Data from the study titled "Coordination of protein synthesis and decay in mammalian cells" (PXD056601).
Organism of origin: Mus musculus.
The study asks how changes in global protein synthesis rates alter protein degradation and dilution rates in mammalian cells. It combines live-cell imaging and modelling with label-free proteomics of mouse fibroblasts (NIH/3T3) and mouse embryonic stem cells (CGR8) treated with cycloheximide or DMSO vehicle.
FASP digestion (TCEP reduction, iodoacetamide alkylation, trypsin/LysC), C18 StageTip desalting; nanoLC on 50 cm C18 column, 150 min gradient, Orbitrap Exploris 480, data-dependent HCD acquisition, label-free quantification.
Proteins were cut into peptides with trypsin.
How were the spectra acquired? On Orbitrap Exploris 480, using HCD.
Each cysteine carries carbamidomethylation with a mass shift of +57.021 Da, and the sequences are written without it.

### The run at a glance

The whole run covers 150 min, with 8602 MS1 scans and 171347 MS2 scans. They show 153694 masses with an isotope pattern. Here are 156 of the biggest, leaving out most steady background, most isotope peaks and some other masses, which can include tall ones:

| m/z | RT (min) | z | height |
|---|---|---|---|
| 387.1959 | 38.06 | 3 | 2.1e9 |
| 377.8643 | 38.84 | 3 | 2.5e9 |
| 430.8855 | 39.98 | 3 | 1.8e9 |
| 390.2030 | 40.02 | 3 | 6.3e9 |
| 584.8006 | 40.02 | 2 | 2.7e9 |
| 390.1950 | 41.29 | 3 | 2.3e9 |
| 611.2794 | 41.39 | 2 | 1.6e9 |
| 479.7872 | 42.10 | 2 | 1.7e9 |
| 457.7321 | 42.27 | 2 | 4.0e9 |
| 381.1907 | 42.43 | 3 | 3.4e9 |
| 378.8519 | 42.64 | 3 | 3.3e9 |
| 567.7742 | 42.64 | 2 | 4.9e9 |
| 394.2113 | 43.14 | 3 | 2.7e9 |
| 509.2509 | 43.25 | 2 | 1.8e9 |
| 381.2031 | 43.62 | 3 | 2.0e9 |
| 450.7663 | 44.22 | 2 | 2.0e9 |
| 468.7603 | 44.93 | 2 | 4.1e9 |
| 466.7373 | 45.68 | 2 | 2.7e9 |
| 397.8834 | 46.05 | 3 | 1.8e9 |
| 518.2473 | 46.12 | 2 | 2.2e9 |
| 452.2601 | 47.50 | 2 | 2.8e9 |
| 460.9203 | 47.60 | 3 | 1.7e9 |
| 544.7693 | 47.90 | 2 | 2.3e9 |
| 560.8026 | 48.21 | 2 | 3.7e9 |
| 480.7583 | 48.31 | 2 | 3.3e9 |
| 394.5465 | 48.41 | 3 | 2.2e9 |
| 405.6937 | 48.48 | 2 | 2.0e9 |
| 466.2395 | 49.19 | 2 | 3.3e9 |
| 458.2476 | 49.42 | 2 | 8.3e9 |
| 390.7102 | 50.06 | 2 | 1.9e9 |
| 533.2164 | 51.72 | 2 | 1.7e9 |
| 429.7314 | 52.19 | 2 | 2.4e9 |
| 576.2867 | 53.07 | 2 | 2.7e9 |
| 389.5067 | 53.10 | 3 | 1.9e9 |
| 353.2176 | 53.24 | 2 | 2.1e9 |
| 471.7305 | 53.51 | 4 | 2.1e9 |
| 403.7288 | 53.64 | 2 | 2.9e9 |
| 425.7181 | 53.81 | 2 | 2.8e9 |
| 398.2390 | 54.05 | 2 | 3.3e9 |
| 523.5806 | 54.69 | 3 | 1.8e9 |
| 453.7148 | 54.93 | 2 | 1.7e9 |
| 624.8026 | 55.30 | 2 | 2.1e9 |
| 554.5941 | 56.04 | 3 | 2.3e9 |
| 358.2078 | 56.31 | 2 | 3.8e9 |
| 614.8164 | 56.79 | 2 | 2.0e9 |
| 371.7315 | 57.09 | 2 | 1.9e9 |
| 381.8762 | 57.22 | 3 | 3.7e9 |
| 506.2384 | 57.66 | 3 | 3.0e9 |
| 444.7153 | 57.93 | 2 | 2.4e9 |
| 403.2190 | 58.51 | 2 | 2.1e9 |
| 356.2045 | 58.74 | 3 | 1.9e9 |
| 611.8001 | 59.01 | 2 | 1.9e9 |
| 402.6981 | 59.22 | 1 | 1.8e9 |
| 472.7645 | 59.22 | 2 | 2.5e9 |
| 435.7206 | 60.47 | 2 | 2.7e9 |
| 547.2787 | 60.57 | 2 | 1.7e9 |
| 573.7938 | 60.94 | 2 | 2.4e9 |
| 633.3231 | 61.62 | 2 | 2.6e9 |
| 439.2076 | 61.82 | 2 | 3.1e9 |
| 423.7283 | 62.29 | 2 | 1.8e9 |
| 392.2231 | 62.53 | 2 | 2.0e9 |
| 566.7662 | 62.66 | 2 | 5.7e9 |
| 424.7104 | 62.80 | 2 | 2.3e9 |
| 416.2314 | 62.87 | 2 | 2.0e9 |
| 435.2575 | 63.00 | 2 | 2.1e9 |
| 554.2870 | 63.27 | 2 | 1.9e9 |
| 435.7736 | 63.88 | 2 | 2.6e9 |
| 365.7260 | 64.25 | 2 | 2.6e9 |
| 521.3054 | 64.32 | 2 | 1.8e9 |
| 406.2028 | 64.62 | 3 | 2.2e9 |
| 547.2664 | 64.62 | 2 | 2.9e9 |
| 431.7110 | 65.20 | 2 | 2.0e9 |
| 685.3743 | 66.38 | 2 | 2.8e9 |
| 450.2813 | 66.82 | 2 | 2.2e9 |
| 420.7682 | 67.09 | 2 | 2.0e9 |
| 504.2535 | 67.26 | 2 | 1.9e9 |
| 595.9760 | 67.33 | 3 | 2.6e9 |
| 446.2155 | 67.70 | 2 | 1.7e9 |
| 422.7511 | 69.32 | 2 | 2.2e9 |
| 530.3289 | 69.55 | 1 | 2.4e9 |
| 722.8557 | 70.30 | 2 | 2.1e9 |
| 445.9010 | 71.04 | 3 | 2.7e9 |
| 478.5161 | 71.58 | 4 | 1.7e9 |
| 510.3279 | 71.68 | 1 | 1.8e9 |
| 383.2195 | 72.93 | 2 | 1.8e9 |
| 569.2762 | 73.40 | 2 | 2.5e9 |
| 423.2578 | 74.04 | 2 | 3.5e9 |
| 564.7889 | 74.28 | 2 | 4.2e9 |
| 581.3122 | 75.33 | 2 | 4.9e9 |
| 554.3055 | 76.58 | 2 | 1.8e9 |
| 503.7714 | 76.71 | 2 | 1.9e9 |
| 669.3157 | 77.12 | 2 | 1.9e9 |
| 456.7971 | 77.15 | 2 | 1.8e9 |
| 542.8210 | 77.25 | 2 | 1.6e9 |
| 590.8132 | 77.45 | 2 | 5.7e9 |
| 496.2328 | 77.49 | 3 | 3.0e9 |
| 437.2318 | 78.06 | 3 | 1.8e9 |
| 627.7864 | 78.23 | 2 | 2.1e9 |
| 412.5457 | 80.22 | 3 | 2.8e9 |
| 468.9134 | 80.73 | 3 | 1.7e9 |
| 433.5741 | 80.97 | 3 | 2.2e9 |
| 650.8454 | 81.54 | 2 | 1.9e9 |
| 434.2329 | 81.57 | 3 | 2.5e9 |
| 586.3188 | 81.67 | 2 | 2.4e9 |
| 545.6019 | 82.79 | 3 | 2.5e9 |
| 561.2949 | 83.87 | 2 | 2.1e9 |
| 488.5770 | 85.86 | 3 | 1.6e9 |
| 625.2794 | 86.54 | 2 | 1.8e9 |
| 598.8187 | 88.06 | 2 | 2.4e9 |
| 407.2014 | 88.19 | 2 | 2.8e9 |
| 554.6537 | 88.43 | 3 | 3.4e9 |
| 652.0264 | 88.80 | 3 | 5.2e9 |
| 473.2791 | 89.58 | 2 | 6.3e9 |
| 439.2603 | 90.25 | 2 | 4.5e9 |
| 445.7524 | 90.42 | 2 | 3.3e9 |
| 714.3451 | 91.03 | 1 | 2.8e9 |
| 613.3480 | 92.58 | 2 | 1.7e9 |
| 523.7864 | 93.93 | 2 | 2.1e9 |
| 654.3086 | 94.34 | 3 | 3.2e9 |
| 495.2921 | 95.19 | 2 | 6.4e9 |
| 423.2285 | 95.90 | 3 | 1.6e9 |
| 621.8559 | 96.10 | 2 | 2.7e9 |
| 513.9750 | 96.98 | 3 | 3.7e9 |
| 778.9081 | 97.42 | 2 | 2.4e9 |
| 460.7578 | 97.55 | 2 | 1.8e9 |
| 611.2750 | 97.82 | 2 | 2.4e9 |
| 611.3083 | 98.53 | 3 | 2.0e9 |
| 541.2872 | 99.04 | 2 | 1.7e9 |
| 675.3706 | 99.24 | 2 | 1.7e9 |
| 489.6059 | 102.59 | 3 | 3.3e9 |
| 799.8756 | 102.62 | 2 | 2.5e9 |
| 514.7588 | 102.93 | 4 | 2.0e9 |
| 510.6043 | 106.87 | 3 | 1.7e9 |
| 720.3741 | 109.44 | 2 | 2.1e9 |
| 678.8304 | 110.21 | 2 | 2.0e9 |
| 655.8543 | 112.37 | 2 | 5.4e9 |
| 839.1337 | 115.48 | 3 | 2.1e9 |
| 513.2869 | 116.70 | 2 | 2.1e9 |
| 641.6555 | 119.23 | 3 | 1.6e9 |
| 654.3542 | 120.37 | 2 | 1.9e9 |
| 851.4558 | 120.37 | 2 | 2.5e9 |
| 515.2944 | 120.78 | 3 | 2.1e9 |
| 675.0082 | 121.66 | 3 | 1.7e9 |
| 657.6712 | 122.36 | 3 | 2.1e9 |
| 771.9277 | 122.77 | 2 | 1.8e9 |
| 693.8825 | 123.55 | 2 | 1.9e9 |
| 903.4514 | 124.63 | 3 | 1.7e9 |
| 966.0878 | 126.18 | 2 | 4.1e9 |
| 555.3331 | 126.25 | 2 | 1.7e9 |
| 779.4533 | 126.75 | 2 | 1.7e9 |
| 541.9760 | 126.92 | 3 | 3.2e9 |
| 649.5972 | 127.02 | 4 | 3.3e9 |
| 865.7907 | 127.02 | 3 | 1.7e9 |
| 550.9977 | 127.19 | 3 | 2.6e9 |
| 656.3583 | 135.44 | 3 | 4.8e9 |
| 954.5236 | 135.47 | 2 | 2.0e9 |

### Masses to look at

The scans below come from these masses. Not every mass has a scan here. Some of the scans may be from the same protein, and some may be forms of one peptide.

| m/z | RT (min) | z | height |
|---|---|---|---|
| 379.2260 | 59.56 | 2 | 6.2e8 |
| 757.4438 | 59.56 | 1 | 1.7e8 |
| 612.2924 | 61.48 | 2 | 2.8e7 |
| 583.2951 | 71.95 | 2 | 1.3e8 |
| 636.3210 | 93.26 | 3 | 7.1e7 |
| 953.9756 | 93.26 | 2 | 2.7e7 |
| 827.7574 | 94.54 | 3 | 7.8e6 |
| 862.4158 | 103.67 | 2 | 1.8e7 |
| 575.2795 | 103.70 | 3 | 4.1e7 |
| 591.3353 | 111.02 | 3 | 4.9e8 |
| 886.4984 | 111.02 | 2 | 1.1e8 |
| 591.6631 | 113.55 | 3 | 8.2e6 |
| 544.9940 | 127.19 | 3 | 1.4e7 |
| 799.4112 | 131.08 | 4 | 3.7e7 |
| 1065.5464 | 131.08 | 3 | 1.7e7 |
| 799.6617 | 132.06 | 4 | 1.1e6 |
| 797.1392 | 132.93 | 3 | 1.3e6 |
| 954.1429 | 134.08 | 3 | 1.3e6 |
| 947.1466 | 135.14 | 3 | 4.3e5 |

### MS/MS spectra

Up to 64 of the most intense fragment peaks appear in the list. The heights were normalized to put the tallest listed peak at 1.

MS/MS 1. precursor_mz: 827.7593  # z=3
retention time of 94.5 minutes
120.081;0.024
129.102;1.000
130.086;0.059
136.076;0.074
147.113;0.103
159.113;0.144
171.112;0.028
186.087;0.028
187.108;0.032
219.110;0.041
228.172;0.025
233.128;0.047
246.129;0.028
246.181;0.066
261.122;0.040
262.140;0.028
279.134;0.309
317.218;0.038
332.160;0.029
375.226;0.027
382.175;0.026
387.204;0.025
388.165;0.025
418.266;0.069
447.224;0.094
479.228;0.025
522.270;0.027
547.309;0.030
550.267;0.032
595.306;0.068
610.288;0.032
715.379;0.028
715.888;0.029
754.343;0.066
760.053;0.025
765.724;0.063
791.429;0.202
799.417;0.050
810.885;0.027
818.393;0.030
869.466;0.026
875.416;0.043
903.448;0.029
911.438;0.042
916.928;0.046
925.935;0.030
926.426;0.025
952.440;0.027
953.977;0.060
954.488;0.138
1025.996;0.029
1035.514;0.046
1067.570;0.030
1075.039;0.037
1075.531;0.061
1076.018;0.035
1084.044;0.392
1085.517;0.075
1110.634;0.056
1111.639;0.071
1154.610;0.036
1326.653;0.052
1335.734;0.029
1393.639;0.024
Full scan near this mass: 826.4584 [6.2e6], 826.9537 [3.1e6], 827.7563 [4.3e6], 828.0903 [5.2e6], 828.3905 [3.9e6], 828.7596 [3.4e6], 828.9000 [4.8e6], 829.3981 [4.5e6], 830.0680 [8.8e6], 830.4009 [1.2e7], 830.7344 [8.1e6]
Suggested sequence: SVKPYTNFDAERDALNIETAVK (0.99)
Protein: Annexin A2 (Anxa2, P07356)
Annotation: 147.113 y1 +K, 246.181 y2 +V, 317.218 y3 +A, 159.113 y3(2+), 418.266 y4 +T, 547.309 y5 +E, 715.379 y13(2+), 903.448 y16(2+) +NFD, 953.977 y17(2+) +T, 1035.514 y18(2+) +Y, 1084.044 y19(2+) +P, 765.724 y20(3+) +K, 187.108 b2 +SV, 911.438 b16(2+), 129.102 y1-H2O, 130.086 y1-NH3, 228.172 y2-H2O, 1075.039 y19-H2O(2+), 1075.531 y19-NH3(2+), 120.081 immonium F, 136.076 immonium Y

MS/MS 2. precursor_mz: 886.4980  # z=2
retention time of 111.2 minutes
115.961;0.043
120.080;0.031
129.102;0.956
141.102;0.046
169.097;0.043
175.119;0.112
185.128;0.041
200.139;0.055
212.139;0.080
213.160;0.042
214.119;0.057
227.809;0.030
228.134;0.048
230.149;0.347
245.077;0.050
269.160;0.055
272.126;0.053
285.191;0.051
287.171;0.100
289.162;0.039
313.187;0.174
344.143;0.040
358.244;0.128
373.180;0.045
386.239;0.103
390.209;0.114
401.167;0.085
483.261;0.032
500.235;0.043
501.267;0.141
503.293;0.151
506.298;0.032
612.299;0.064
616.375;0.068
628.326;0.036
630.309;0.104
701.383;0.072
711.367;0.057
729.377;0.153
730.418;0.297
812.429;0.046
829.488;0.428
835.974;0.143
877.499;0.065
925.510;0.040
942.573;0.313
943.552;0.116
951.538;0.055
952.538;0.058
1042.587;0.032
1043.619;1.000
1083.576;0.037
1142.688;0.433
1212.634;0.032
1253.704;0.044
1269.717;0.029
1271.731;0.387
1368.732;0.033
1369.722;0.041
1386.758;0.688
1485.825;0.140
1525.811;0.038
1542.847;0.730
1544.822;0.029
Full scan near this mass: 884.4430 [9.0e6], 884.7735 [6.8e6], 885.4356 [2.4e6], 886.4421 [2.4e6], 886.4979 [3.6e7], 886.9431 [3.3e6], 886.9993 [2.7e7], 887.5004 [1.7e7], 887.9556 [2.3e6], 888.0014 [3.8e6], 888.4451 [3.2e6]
Suggested sequence: TKGVDEVTIVNILTNR (0.99)
Protein: Annexin A2 (Anxa2, P07356)
Annotation: 175.119 y1 +R, 289.162 y2 +N, 390.209 y3 +T, 503.293 y4 +L, 616.375 y5 +I, 730.418 y6 +N, 829.488 y7 +V, 942.573 y8 +I, 1043.619 y9 +T, 1142.688 y10 +V, 1271.731 y11 +E, 1386.758 y12 +D, 1485.825 y13 +V, 1542.847 y14 +G, 835.974 y15(2+) +K, 230.149 b2 +TK, 287.171 b3 +G, 386.239 b4 +V, 501.267 b5 +D, 630.309 b6 +E, 729.377 b7 +V, 373.180 y3-NH3, 1369.722 y12-NH3, 1525.811 y14-NH3, 212.139 b2-H2O, 269.160 b3-H2O, 612.299 b6-H2O, 711.367 b7-H2O, 358.244 a4, 701.383 a7, 877.499 parent-H2O(2+), 200.139 internal NI-CO, 213.160 internal IV, 214.119 internal VN, 228.134 internal NI, 245.077 internal DE, 272.126 internal GVD, 285.191 internal KGV, 344.143 internal VDE, 401.167 internal GVDE

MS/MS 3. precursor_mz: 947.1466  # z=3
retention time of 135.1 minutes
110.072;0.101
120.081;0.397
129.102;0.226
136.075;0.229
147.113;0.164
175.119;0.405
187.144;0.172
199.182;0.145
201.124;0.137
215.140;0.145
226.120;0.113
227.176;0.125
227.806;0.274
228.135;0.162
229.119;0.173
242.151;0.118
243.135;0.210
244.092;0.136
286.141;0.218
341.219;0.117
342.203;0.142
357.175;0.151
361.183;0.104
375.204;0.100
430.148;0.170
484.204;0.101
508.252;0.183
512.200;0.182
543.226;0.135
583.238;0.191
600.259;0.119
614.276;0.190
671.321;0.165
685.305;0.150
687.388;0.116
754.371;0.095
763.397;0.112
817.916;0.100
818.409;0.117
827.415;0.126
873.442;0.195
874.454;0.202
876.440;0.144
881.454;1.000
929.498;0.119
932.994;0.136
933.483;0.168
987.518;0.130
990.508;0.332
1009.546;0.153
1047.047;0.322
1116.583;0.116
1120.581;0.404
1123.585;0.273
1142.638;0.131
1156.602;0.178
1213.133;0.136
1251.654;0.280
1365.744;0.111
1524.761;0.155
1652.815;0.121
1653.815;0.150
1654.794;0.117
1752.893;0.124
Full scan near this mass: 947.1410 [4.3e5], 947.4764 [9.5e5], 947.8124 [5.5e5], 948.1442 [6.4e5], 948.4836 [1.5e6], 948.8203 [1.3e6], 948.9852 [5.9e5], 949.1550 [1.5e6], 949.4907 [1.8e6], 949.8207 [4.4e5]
Suggested sequence: GDLENAFLNLVQ(+0.98)CIQNKPLYFADR (0.60) or GDLENAFLN(+0.98)LVQCIQNKPLYFADR (0.30)
Same sequence; the site is what is uncertain.
Protein: Annexin A2 (Anxa2, P07356)
Annotation (best match): 175.119 y1 +R, 361.183 y3 +AD, 508.252 y4 +F, 671.321 y5 +Y, 881.454 y7 +PL, 1009.546 y8 +K, 1123.585 y9 +N, 1251.654 y10 +Q, 1524.761 y12 +CI, 1653.815 y13 +Q(+0.98), 827.415 y13(2+), 1752.893 y14 +V, 933.483 y15(2+) +L, 990.508 y16(2+) +N, 1047.047 y17(2+) +L, 1120.581 y18(2+) +F, 1213.133 y20(2+) +NA, 286.141 b3 +GDL, 600.259 b6 +ENA, 754.371 y12-NH3(2+), 818.409 y13-H2O(2+), 512.200 b5-NH3, 583.238 b6-NH3, 201.124 internal DL-CO, 215.140 internal LE-CO, 228.135 internal LN, 229.119 internal DL, 242.151 internal IQ, 243.135 internal LE, 244.092 internal EN, 341.219 internal LNL, 342.203 internal LVQ(+0.98), 357.175 internal LEN, 375.204 internal FLN, 120.081 immonium F, 136.075 immonium Y

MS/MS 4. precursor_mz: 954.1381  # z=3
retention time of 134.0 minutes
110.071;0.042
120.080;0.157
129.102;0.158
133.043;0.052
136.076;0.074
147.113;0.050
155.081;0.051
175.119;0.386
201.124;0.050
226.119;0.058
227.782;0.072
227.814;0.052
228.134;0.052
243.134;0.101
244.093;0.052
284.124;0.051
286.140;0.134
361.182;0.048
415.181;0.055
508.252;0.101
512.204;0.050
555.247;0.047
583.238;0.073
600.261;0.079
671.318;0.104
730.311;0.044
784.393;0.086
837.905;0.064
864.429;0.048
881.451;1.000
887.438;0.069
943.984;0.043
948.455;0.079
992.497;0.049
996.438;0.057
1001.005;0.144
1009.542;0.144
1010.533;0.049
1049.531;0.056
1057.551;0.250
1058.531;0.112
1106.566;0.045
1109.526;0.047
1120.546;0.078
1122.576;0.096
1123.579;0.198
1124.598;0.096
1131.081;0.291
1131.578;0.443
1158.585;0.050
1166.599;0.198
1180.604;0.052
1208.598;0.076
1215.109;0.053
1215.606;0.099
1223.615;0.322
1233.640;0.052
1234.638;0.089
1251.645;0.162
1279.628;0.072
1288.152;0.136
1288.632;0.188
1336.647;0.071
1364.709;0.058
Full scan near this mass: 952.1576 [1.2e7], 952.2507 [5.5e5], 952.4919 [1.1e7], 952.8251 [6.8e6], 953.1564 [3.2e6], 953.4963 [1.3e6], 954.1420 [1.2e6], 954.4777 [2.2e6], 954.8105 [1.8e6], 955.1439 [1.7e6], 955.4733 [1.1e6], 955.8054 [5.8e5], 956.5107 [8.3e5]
Suggested sequence: unassigned

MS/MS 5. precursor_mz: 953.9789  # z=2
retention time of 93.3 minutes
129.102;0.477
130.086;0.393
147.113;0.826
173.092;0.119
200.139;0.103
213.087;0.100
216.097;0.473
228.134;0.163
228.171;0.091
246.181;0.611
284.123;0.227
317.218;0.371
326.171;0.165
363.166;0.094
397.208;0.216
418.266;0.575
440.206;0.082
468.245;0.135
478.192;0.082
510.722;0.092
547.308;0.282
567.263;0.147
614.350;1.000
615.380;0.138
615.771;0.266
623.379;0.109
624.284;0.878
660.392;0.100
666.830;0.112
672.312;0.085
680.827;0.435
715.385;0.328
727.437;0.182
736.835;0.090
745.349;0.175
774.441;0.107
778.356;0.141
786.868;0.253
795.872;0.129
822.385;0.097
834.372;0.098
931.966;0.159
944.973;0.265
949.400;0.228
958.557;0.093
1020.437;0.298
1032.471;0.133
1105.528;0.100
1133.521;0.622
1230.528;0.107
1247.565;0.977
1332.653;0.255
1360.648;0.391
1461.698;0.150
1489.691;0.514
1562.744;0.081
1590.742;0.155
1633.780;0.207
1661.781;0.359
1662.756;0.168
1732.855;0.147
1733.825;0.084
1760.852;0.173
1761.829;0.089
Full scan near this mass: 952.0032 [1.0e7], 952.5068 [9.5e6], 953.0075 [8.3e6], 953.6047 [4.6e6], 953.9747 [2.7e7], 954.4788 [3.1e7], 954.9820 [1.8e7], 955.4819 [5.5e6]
Compared with scan 1, the neutral mass is about 574.31 Da lighter. Shared peaks include scan 1's y1, y2, y3, y4, y5 and y13(2+). Moved by the same mass, divided by the ion's charge: that scan's b16(2+) to 624.284 (b11(2+) here).
Suggested sequence: TNFDAERDALNIETAVK (0.99)
Protein: Annexin A2 (Anxa2, P07356)
Annotation: 147.113 y1 +K, 246.181 y2 +V, 317.218 y3 +A, 418.266 y4 +T, 547.308 y5 +E, 660.392 y6 +I, 774.441 y7 +N, 958.557 y9 +AL, 715.385 y13(2+), 216.097 b2 +TN, 363.166 b3 +F, 478.192 b4 +D, 834.372 b7 +AER, 949.400 b8 +D, 1020.437 b9 +A, 510.722 b9(2+), 1133.521 b10 +L, 567.263 b10(2+), 1247.565 b11 +N, 624.284 b11(2+), 1360.648 b12 +I, 680.827 b12(2+), 1489.691 b13 +E, 745.349 b13(2+), 1590.742 b14 +T, 795.872 b14(2+), 1661.781 b15 +A, 1760.852 b16 +V, 129.102 y1-H2O, 130.086 y1-NH3, 228.171 y2-H2O, 1230.528 b11-NH3, 615.771 b11-NH3(2+), 672.312 b12-NH3(2+), 736.835 b13-NH3(2+), 786.868 b14-H2O(2+), 822.385 b15-H2O(2+), 1105.528 a10, 1332.653 a12, 1461.698 a13, 1562.744 a14, 1633.780 a15, 1732.855 a16, 944.973 parent-H2O(2+), 173.092 internal TA, 200.139 internal LN-CO, 228.134 internal LN

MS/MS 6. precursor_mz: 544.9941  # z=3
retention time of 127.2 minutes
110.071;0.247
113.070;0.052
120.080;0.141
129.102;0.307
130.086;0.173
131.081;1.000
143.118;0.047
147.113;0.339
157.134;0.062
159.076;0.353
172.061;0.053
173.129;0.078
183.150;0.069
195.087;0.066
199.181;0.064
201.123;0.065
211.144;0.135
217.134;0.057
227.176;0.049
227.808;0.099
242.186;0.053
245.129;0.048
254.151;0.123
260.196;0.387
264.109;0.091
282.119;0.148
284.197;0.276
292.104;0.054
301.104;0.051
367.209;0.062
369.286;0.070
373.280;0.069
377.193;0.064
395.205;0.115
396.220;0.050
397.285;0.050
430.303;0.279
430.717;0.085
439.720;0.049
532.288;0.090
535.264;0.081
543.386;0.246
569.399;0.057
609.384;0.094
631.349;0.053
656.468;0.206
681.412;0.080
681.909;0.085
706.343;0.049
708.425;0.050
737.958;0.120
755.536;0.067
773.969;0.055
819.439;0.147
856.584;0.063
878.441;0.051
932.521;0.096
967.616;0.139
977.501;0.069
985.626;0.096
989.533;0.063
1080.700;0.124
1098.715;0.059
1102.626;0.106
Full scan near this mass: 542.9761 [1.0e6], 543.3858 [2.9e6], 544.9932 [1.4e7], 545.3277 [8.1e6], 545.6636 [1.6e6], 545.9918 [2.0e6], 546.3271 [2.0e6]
Suggested sequence: unknown

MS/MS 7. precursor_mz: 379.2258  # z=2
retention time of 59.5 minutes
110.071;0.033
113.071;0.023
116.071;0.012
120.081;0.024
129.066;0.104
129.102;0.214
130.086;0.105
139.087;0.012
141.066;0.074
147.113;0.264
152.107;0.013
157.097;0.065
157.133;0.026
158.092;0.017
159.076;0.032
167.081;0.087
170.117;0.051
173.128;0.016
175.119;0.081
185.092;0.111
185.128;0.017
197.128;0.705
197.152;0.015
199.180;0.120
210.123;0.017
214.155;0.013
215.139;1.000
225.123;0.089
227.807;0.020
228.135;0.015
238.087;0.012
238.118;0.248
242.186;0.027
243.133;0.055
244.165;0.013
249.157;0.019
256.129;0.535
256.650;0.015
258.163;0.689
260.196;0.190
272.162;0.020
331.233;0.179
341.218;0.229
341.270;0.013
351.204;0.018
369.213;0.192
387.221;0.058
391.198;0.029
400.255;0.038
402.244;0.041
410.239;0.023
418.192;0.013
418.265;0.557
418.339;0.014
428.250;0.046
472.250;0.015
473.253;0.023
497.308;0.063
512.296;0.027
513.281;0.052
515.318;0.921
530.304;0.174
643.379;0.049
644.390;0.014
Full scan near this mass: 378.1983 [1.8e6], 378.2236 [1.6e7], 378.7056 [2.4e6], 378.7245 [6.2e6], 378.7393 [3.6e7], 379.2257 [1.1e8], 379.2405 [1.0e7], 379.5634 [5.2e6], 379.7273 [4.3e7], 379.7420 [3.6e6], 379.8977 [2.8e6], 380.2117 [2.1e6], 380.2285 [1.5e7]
Suggested sequence: ELPSALK (0.90) or ELPSAIK (0.05)
The I/L forms fit the peaks equally well.
Protein: Annexin A2 (Anxa2, P07356) (or a close relative)
Annotation (best match): 147.113 y1 +K, 260.196 y2 +L, 331.233 y3 +A, 418.265 y4 +S, 515.318 y5 +P, 258.163 y5(2+), 243.133 b2 +EL, 129.102 y1-H2O, 130.086 y1-NH3, 242.186 y2-H2O, 400.255 y4-H2O, 497.308 y5-H2O, 249.157 y5-H2O(2+), 225.123 b2-H2O, 215.139 a2, 141.066 internal SA-H2O, 157.097 internal PS-CO, 157.133 internal AL-CO, 159.076 internal SA, 167.081 internal PS-H2O, 185.092 internal PS, 185.128 internal AL, 238.118 internal PSA-H2O, 256.129 internal PSA, 272.162 internal SAL, 369.213 internal LPSA

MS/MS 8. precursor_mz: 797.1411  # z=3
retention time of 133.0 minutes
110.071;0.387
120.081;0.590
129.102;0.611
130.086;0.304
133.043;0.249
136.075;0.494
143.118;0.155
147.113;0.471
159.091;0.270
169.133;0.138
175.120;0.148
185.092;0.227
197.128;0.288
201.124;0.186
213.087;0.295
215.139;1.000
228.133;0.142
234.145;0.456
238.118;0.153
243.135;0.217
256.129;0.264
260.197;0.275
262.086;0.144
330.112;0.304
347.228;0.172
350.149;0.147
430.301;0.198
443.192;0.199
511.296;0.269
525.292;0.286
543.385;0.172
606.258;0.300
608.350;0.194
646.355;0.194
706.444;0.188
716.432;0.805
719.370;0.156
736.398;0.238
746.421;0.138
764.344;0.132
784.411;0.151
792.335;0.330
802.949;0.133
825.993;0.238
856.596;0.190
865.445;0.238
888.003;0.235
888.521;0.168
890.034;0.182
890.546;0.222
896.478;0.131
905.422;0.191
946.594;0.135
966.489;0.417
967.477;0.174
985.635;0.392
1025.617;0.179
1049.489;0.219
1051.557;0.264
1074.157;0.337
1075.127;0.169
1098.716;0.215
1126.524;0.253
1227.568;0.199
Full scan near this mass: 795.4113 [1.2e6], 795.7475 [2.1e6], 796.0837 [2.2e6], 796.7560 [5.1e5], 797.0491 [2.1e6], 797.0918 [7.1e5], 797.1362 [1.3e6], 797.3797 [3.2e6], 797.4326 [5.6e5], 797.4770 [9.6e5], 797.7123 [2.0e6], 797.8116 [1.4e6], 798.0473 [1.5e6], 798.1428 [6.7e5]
Against scan 7, the neutral mass is about 1631.96 Da heavier. The peaks in common include scan 7's b2, y1 and y2. Shifted by that mass, divided by the ion's charge: that scan's y5(2+) to 1074.157 (y21(2+) here).
Suggested sequence: ELPSALKSALSGHLETVILGLLK (0.99)
Protein: Annexin A2 (Anxa2, P07356)
Annotation: 147.113 y1 +K, 260.197 y2 +L, 430.301 y4 +GL, 543.385 y5 +L, 856.596 y8 +TVI, 985.635 y9 +E, 1098.716 y10 +L, 825.993 y16(2+), 890.034 y17(2+) +K, 946.594 y18(2+) +L, 1025.617 y20(2+) +SA, 1074.157 y21(2+) +P, 716.432 y21(3+), 243.135 b2 +EL, 646.355 b13(2+), 129.102 y1-H2O, 130.086 y1-NH3, 215.139 a2, 238.118 internal PSA-H2O, 256.129 internal PSA, 110.071 immonium H

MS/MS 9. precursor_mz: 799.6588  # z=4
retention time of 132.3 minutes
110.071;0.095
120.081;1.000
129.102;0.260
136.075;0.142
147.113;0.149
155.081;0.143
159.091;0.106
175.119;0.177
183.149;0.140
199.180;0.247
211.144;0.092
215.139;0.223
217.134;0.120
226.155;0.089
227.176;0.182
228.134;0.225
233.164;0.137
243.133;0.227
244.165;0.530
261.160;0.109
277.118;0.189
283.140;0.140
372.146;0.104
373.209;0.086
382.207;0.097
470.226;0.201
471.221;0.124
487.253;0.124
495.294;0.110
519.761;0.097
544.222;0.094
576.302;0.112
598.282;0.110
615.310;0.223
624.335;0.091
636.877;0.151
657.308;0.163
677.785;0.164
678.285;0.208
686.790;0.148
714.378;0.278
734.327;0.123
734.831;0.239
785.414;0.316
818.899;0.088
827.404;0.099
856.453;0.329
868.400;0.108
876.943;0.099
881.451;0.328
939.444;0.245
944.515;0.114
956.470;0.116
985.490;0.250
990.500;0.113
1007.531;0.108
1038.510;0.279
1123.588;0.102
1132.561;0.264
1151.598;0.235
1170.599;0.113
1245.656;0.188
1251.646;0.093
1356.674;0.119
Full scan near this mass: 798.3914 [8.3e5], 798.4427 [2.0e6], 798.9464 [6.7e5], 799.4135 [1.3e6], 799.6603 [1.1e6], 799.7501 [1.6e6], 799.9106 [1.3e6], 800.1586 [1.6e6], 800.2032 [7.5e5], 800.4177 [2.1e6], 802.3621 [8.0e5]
Suggested sequence: EVKGDLENAFLNLVQ(+0.98)CIQNKPLYFADR (0.85) or other (0.15)
Protein: Annexin A2 (Anxa2, P07356)
Annotation: 175.119 y1 +R, 881.451 y7, 1123.588 y9 +NK, 1251.646 y10 +Q, 827.404 y13(2+) +Q(+0.98)CI, 876.943 y14(2+) +V, 990.500 y16(2+) +NL, 956.470 b9, 818.899 y13-NH3(2+), 624.335 b6-H2O, 868.400 b8-NH3, 939.444 b9-NH3, 470.226 b9-NH3(2+), 120.081 immonium F, 136.075 immonium Y

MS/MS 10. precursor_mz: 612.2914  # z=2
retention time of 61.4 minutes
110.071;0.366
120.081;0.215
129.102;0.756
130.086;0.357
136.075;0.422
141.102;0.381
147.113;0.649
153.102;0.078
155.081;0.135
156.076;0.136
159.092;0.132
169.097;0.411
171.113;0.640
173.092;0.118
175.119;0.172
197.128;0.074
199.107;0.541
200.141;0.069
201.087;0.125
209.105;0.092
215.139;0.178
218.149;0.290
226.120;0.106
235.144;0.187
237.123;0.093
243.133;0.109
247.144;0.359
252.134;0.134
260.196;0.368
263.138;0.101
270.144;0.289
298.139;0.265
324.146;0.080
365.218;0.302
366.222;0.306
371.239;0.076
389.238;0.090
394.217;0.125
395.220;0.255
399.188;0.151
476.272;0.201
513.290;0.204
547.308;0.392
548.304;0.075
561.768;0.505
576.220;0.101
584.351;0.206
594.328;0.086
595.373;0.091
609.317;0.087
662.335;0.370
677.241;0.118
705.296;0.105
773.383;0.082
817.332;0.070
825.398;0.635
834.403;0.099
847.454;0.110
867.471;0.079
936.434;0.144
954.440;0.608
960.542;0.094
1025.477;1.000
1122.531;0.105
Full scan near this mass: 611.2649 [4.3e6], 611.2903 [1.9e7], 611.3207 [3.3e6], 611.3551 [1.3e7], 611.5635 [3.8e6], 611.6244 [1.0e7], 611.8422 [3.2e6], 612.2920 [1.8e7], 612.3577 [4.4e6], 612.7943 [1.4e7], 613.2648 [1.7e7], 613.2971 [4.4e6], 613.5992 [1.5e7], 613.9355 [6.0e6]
Suggested sequence: TPAQ(+0.98)YDASELK (0.99)
Protein: Annexin A2 (Anxa2, P07356)
Annotation: 147.113 y1 +K, 260.196 y2 +L, 389.238 y3 +E, 476.272 y4 +S, 547.308 y5 +A, 662.335 y6 +D, 825.398 y7 +Y, 954.440 y8 +Q(+0.98), 1025.477 y9 +A, 1122.531 y10 +P, 561.768 y10(2+), 199.107 b2 +TP, 270.144 b3 +A, 399.188 b4 +Q(+0.98), 129.102 y1-H2O, 130.086 y1-NH3, 936.434 y8-H2O, 252.134 b3-H2O, 817.332 b8-H2O, 171.113 a2, 141.102 internal PA-CO, 169.097 internal PA, 173.092 internal AQ(+0.98)-CO, 201.087 internal AQ(+0.98), 215.139 internal EL-CO, 243.133 internal EL, 298.139 internal PAQ(+0.98), 136.075 immonium Y

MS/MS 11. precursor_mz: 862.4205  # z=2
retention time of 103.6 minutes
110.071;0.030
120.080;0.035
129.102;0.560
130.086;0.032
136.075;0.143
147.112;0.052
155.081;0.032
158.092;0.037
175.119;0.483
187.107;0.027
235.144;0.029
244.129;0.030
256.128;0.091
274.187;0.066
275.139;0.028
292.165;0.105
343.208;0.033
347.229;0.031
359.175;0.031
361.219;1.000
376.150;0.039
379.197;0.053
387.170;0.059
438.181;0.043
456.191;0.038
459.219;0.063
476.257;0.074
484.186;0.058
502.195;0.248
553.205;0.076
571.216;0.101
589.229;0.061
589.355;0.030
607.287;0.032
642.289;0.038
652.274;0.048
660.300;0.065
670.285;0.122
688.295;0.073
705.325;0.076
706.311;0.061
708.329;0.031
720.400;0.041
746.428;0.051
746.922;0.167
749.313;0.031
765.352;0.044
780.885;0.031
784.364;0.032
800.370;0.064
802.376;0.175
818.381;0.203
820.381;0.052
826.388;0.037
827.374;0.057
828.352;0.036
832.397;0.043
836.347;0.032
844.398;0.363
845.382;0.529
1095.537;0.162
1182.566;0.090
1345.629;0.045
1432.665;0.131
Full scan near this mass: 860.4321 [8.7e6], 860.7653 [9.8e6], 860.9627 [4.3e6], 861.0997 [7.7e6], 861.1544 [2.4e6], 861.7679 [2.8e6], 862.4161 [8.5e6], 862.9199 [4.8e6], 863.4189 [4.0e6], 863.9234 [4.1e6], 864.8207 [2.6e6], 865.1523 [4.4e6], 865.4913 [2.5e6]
Suggested sequence: YKSYSPYDMLESIK (0.90)
Protein: Annexin A2 (Anxa2, P07356)
Annotation: 147.112 y1 +K, 347.229 y3 +SI, 589.355 y5 +LE, 720.400 y6 +M, 1095.537 y9 +PYD, 1182.566 y10 +S, 1345.629 y11 +Y, 1432.665 y12 +S, 780.885 y13(2+) +K, 292.165 b2 +YK, 379.197 b3 +S, 129.102 y1-H2O, 130.086 y1-NH3, 275.139 b2-NH3, 708.329 b6-H2O, 136.075 immonium Y

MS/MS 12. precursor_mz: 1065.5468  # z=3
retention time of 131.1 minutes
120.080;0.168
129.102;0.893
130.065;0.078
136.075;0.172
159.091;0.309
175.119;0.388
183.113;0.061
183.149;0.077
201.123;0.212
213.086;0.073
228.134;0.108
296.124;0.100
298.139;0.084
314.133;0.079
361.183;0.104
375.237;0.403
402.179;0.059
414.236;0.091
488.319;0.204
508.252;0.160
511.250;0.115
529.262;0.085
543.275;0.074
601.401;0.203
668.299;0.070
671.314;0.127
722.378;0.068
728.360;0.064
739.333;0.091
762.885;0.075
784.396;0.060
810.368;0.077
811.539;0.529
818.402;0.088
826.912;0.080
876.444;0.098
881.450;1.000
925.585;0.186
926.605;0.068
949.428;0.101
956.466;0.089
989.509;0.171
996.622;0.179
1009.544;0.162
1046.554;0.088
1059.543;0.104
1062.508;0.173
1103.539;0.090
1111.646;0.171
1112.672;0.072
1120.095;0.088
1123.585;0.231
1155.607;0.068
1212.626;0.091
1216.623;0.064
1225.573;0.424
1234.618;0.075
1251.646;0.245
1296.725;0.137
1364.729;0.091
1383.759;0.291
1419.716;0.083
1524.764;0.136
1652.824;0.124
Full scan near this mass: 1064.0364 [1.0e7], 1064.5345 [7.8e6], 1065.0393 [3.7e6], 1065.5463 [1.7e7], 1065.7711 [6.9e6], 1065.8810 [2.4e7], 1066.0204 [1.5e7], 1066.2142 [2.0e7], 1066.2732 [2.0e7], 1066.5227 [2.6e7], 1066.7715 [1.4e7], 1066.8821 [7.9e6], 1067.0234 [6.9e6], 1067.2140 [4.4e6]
Relative to scan 9, the neutral mass is about 0.99 Da lighter. The peaks in common include that scan's b9, y1, y7, y9 and y10. Moved by the same mass, divided by the ion's charge: that scan's y13(2+) to 826.912, y14(2+) to 876.444.
Suggested sequence: EVKGDLENAFLNLVQCIQNKPLYFADR (0.99)
Protein: Annexin A2 (Anxa2, P07356)
Annotation: 175.119 y1 +R, 361.183 y3 +AD, 508.252 y4 +F, 671.314 y5 +Y, 784.396 y6 +L, 881.450 y7 +P, 1009.544 y8 +K, 1123.585 y9 +N, 1251.646 y10 +Q, 1364.729 y11 +I, 1524.764 y12 +C, 762.885 y12(2+), 1652.824 y13 +Q, 826.912 y13(2+), 876.444 y14(2+) +V, 1046.554 y17(2+) +LNL, 1120.095 y18(2+) +F, 1155.607 y19(2+) +A, 1212.626 y20(2+) +N, 1419.716 y24(2+), 989.509 y25(3+) +K, 414.236 b4, 529.262 b5 +D, 956.466 b9, 1103.539 b10 +F, 1216.623 b11 +L, 722.378 b13(2+) +NL, 1234.618 y10-NH3, 818.402 y13-NH3(2+), 511.250 b5-H2O, 201.123 a2, 1059.543 parent-H2O(3+), 228.134 internal LN, 402.179 internal QCI, 120.080 immonium F, 136.075 immonium Y

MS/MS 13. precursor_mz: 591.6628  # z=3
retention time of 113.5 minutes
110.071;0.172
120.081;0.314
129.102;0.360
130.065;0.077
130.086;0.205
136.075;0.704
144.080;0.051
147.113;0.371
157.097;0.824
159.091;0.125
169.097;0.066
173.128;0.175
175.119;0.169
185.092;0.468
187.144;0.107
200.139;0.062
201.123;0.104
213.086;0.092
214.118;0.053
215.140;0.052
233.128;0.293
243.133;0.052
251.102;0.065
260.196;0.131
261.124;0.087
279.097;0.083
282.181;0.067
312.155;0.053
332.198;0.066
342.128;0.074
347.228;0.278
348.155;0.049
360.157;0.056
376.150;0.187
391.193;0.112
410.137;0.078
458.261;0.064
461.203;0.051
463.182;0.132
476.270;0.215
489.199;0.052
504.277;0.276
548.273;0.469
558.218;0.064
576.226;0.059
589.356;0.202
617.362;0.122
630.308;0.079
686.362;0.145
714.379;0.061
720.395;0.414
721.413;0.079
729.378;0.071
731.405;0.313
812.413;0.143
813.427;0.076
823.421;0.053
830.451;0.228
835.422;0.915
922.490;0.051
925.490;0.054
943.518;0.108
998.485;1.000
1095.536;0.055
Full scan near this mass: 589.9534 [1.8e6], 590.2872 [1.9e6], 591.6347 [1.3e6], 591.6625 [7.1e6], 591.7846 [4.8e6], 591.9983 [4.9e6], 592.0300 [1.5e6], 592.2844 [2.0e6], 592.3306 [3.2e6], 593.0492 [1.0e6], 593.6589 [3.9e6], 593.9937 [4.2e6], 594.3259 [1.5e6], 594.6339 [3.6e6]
Against scan 2, this peptide measures about 0.99 Da heavier. The peaks in common include that scan's b6, b7 and y1. Moved by the same mass: that scan's y3 to 391.193, y4 to 504.277, y5 to 617.362, y6 to 731.405.
Suggested sequence: TKGVDEVTIVNILTN(+0.98)R (0.90)
Protein: Annexin A2 (Anxa2, P07356)
Annotation: 175.119 y1 +R, 391.193 y3 +TN(+0.98), 504.277 y4 +L, 617.362 y5 +I, 731.405 y6 +N, 630.308 b6, 729.378 b7 +V, 714.379 y6-NH3, 812.413 b8-H2O, 925.490 b9-H2O

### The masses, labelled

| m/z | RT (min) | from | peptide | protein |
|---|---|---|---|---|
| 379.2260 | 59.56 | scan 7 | ELPSALK | Anxa2 (or a close relative) |
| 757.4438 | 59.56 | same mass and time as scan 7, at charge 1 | ELPSALK | Anxa2 (or a close relative) |
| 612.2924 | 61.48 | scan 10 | TPAQ(+0.98)YDASELK | Anxa2 |
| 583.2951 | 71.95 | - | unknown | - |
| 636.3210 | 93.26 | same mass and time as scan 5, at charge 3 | TNFDAERDALNIETAVK | Anxa2 |
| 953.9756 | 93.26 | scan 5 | TNFDAERDALNIETAVK | Anxa2 |
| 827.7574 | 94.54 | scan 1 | SVKPYTNFDAERDALNIETAVK | Anxa2 |
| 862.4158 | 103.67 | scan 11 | YKSYSPYDMLESIK | Anxa2 |
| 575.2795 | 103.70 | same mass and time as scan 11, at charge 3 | YKSYSPYDMLESIK | Anxa2 |
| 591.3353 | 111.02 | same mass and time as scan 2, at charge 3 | TKGVDEVTIVNILTNR | Anxa2 |
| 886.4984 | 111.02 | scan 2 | TKGVDEVTIVNILTNR | Anxa2 |
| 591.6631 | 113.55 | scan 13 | TKGVDEVTIVNILTN(+0.98)R | Anxa2 |
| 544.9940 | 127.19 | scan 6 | unknown | - |
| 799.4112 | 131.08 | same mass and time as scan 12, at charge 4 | EVKGDLENAFLNLVQCIQNKPLYFADR | Anxa2 |
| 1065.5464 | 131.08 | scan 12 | EVKGDLENAFLNLVQCIQNKPLYFADR | Anxa2 |
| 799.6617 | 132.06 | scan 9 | EVKGDLENAFLNLVQ(+0.98)CIQNKPLYFADR | Anxa2 |
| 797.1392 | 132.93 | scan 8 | ELPSALKSALSGHLETVILGLLK | Anxa2 |
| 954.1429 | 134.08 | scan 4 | unknown | - |
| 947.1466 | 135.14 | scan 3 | GDLENAFLNLVQ(+0.98)CIQNKPLYFADR (site uncertain) | Anxa2 |

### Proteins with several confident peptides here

- Scans 1, 2, 3, 5, 7, 8, 9, 10, 11, 12 and 13: 9 peptides of Annexin A2 (Anxa2, P07356). These scans cover residues 26-63, 82-115, 232-245 and 247-273 of its 339 residues. 1 of the peptides could also come from a close relative.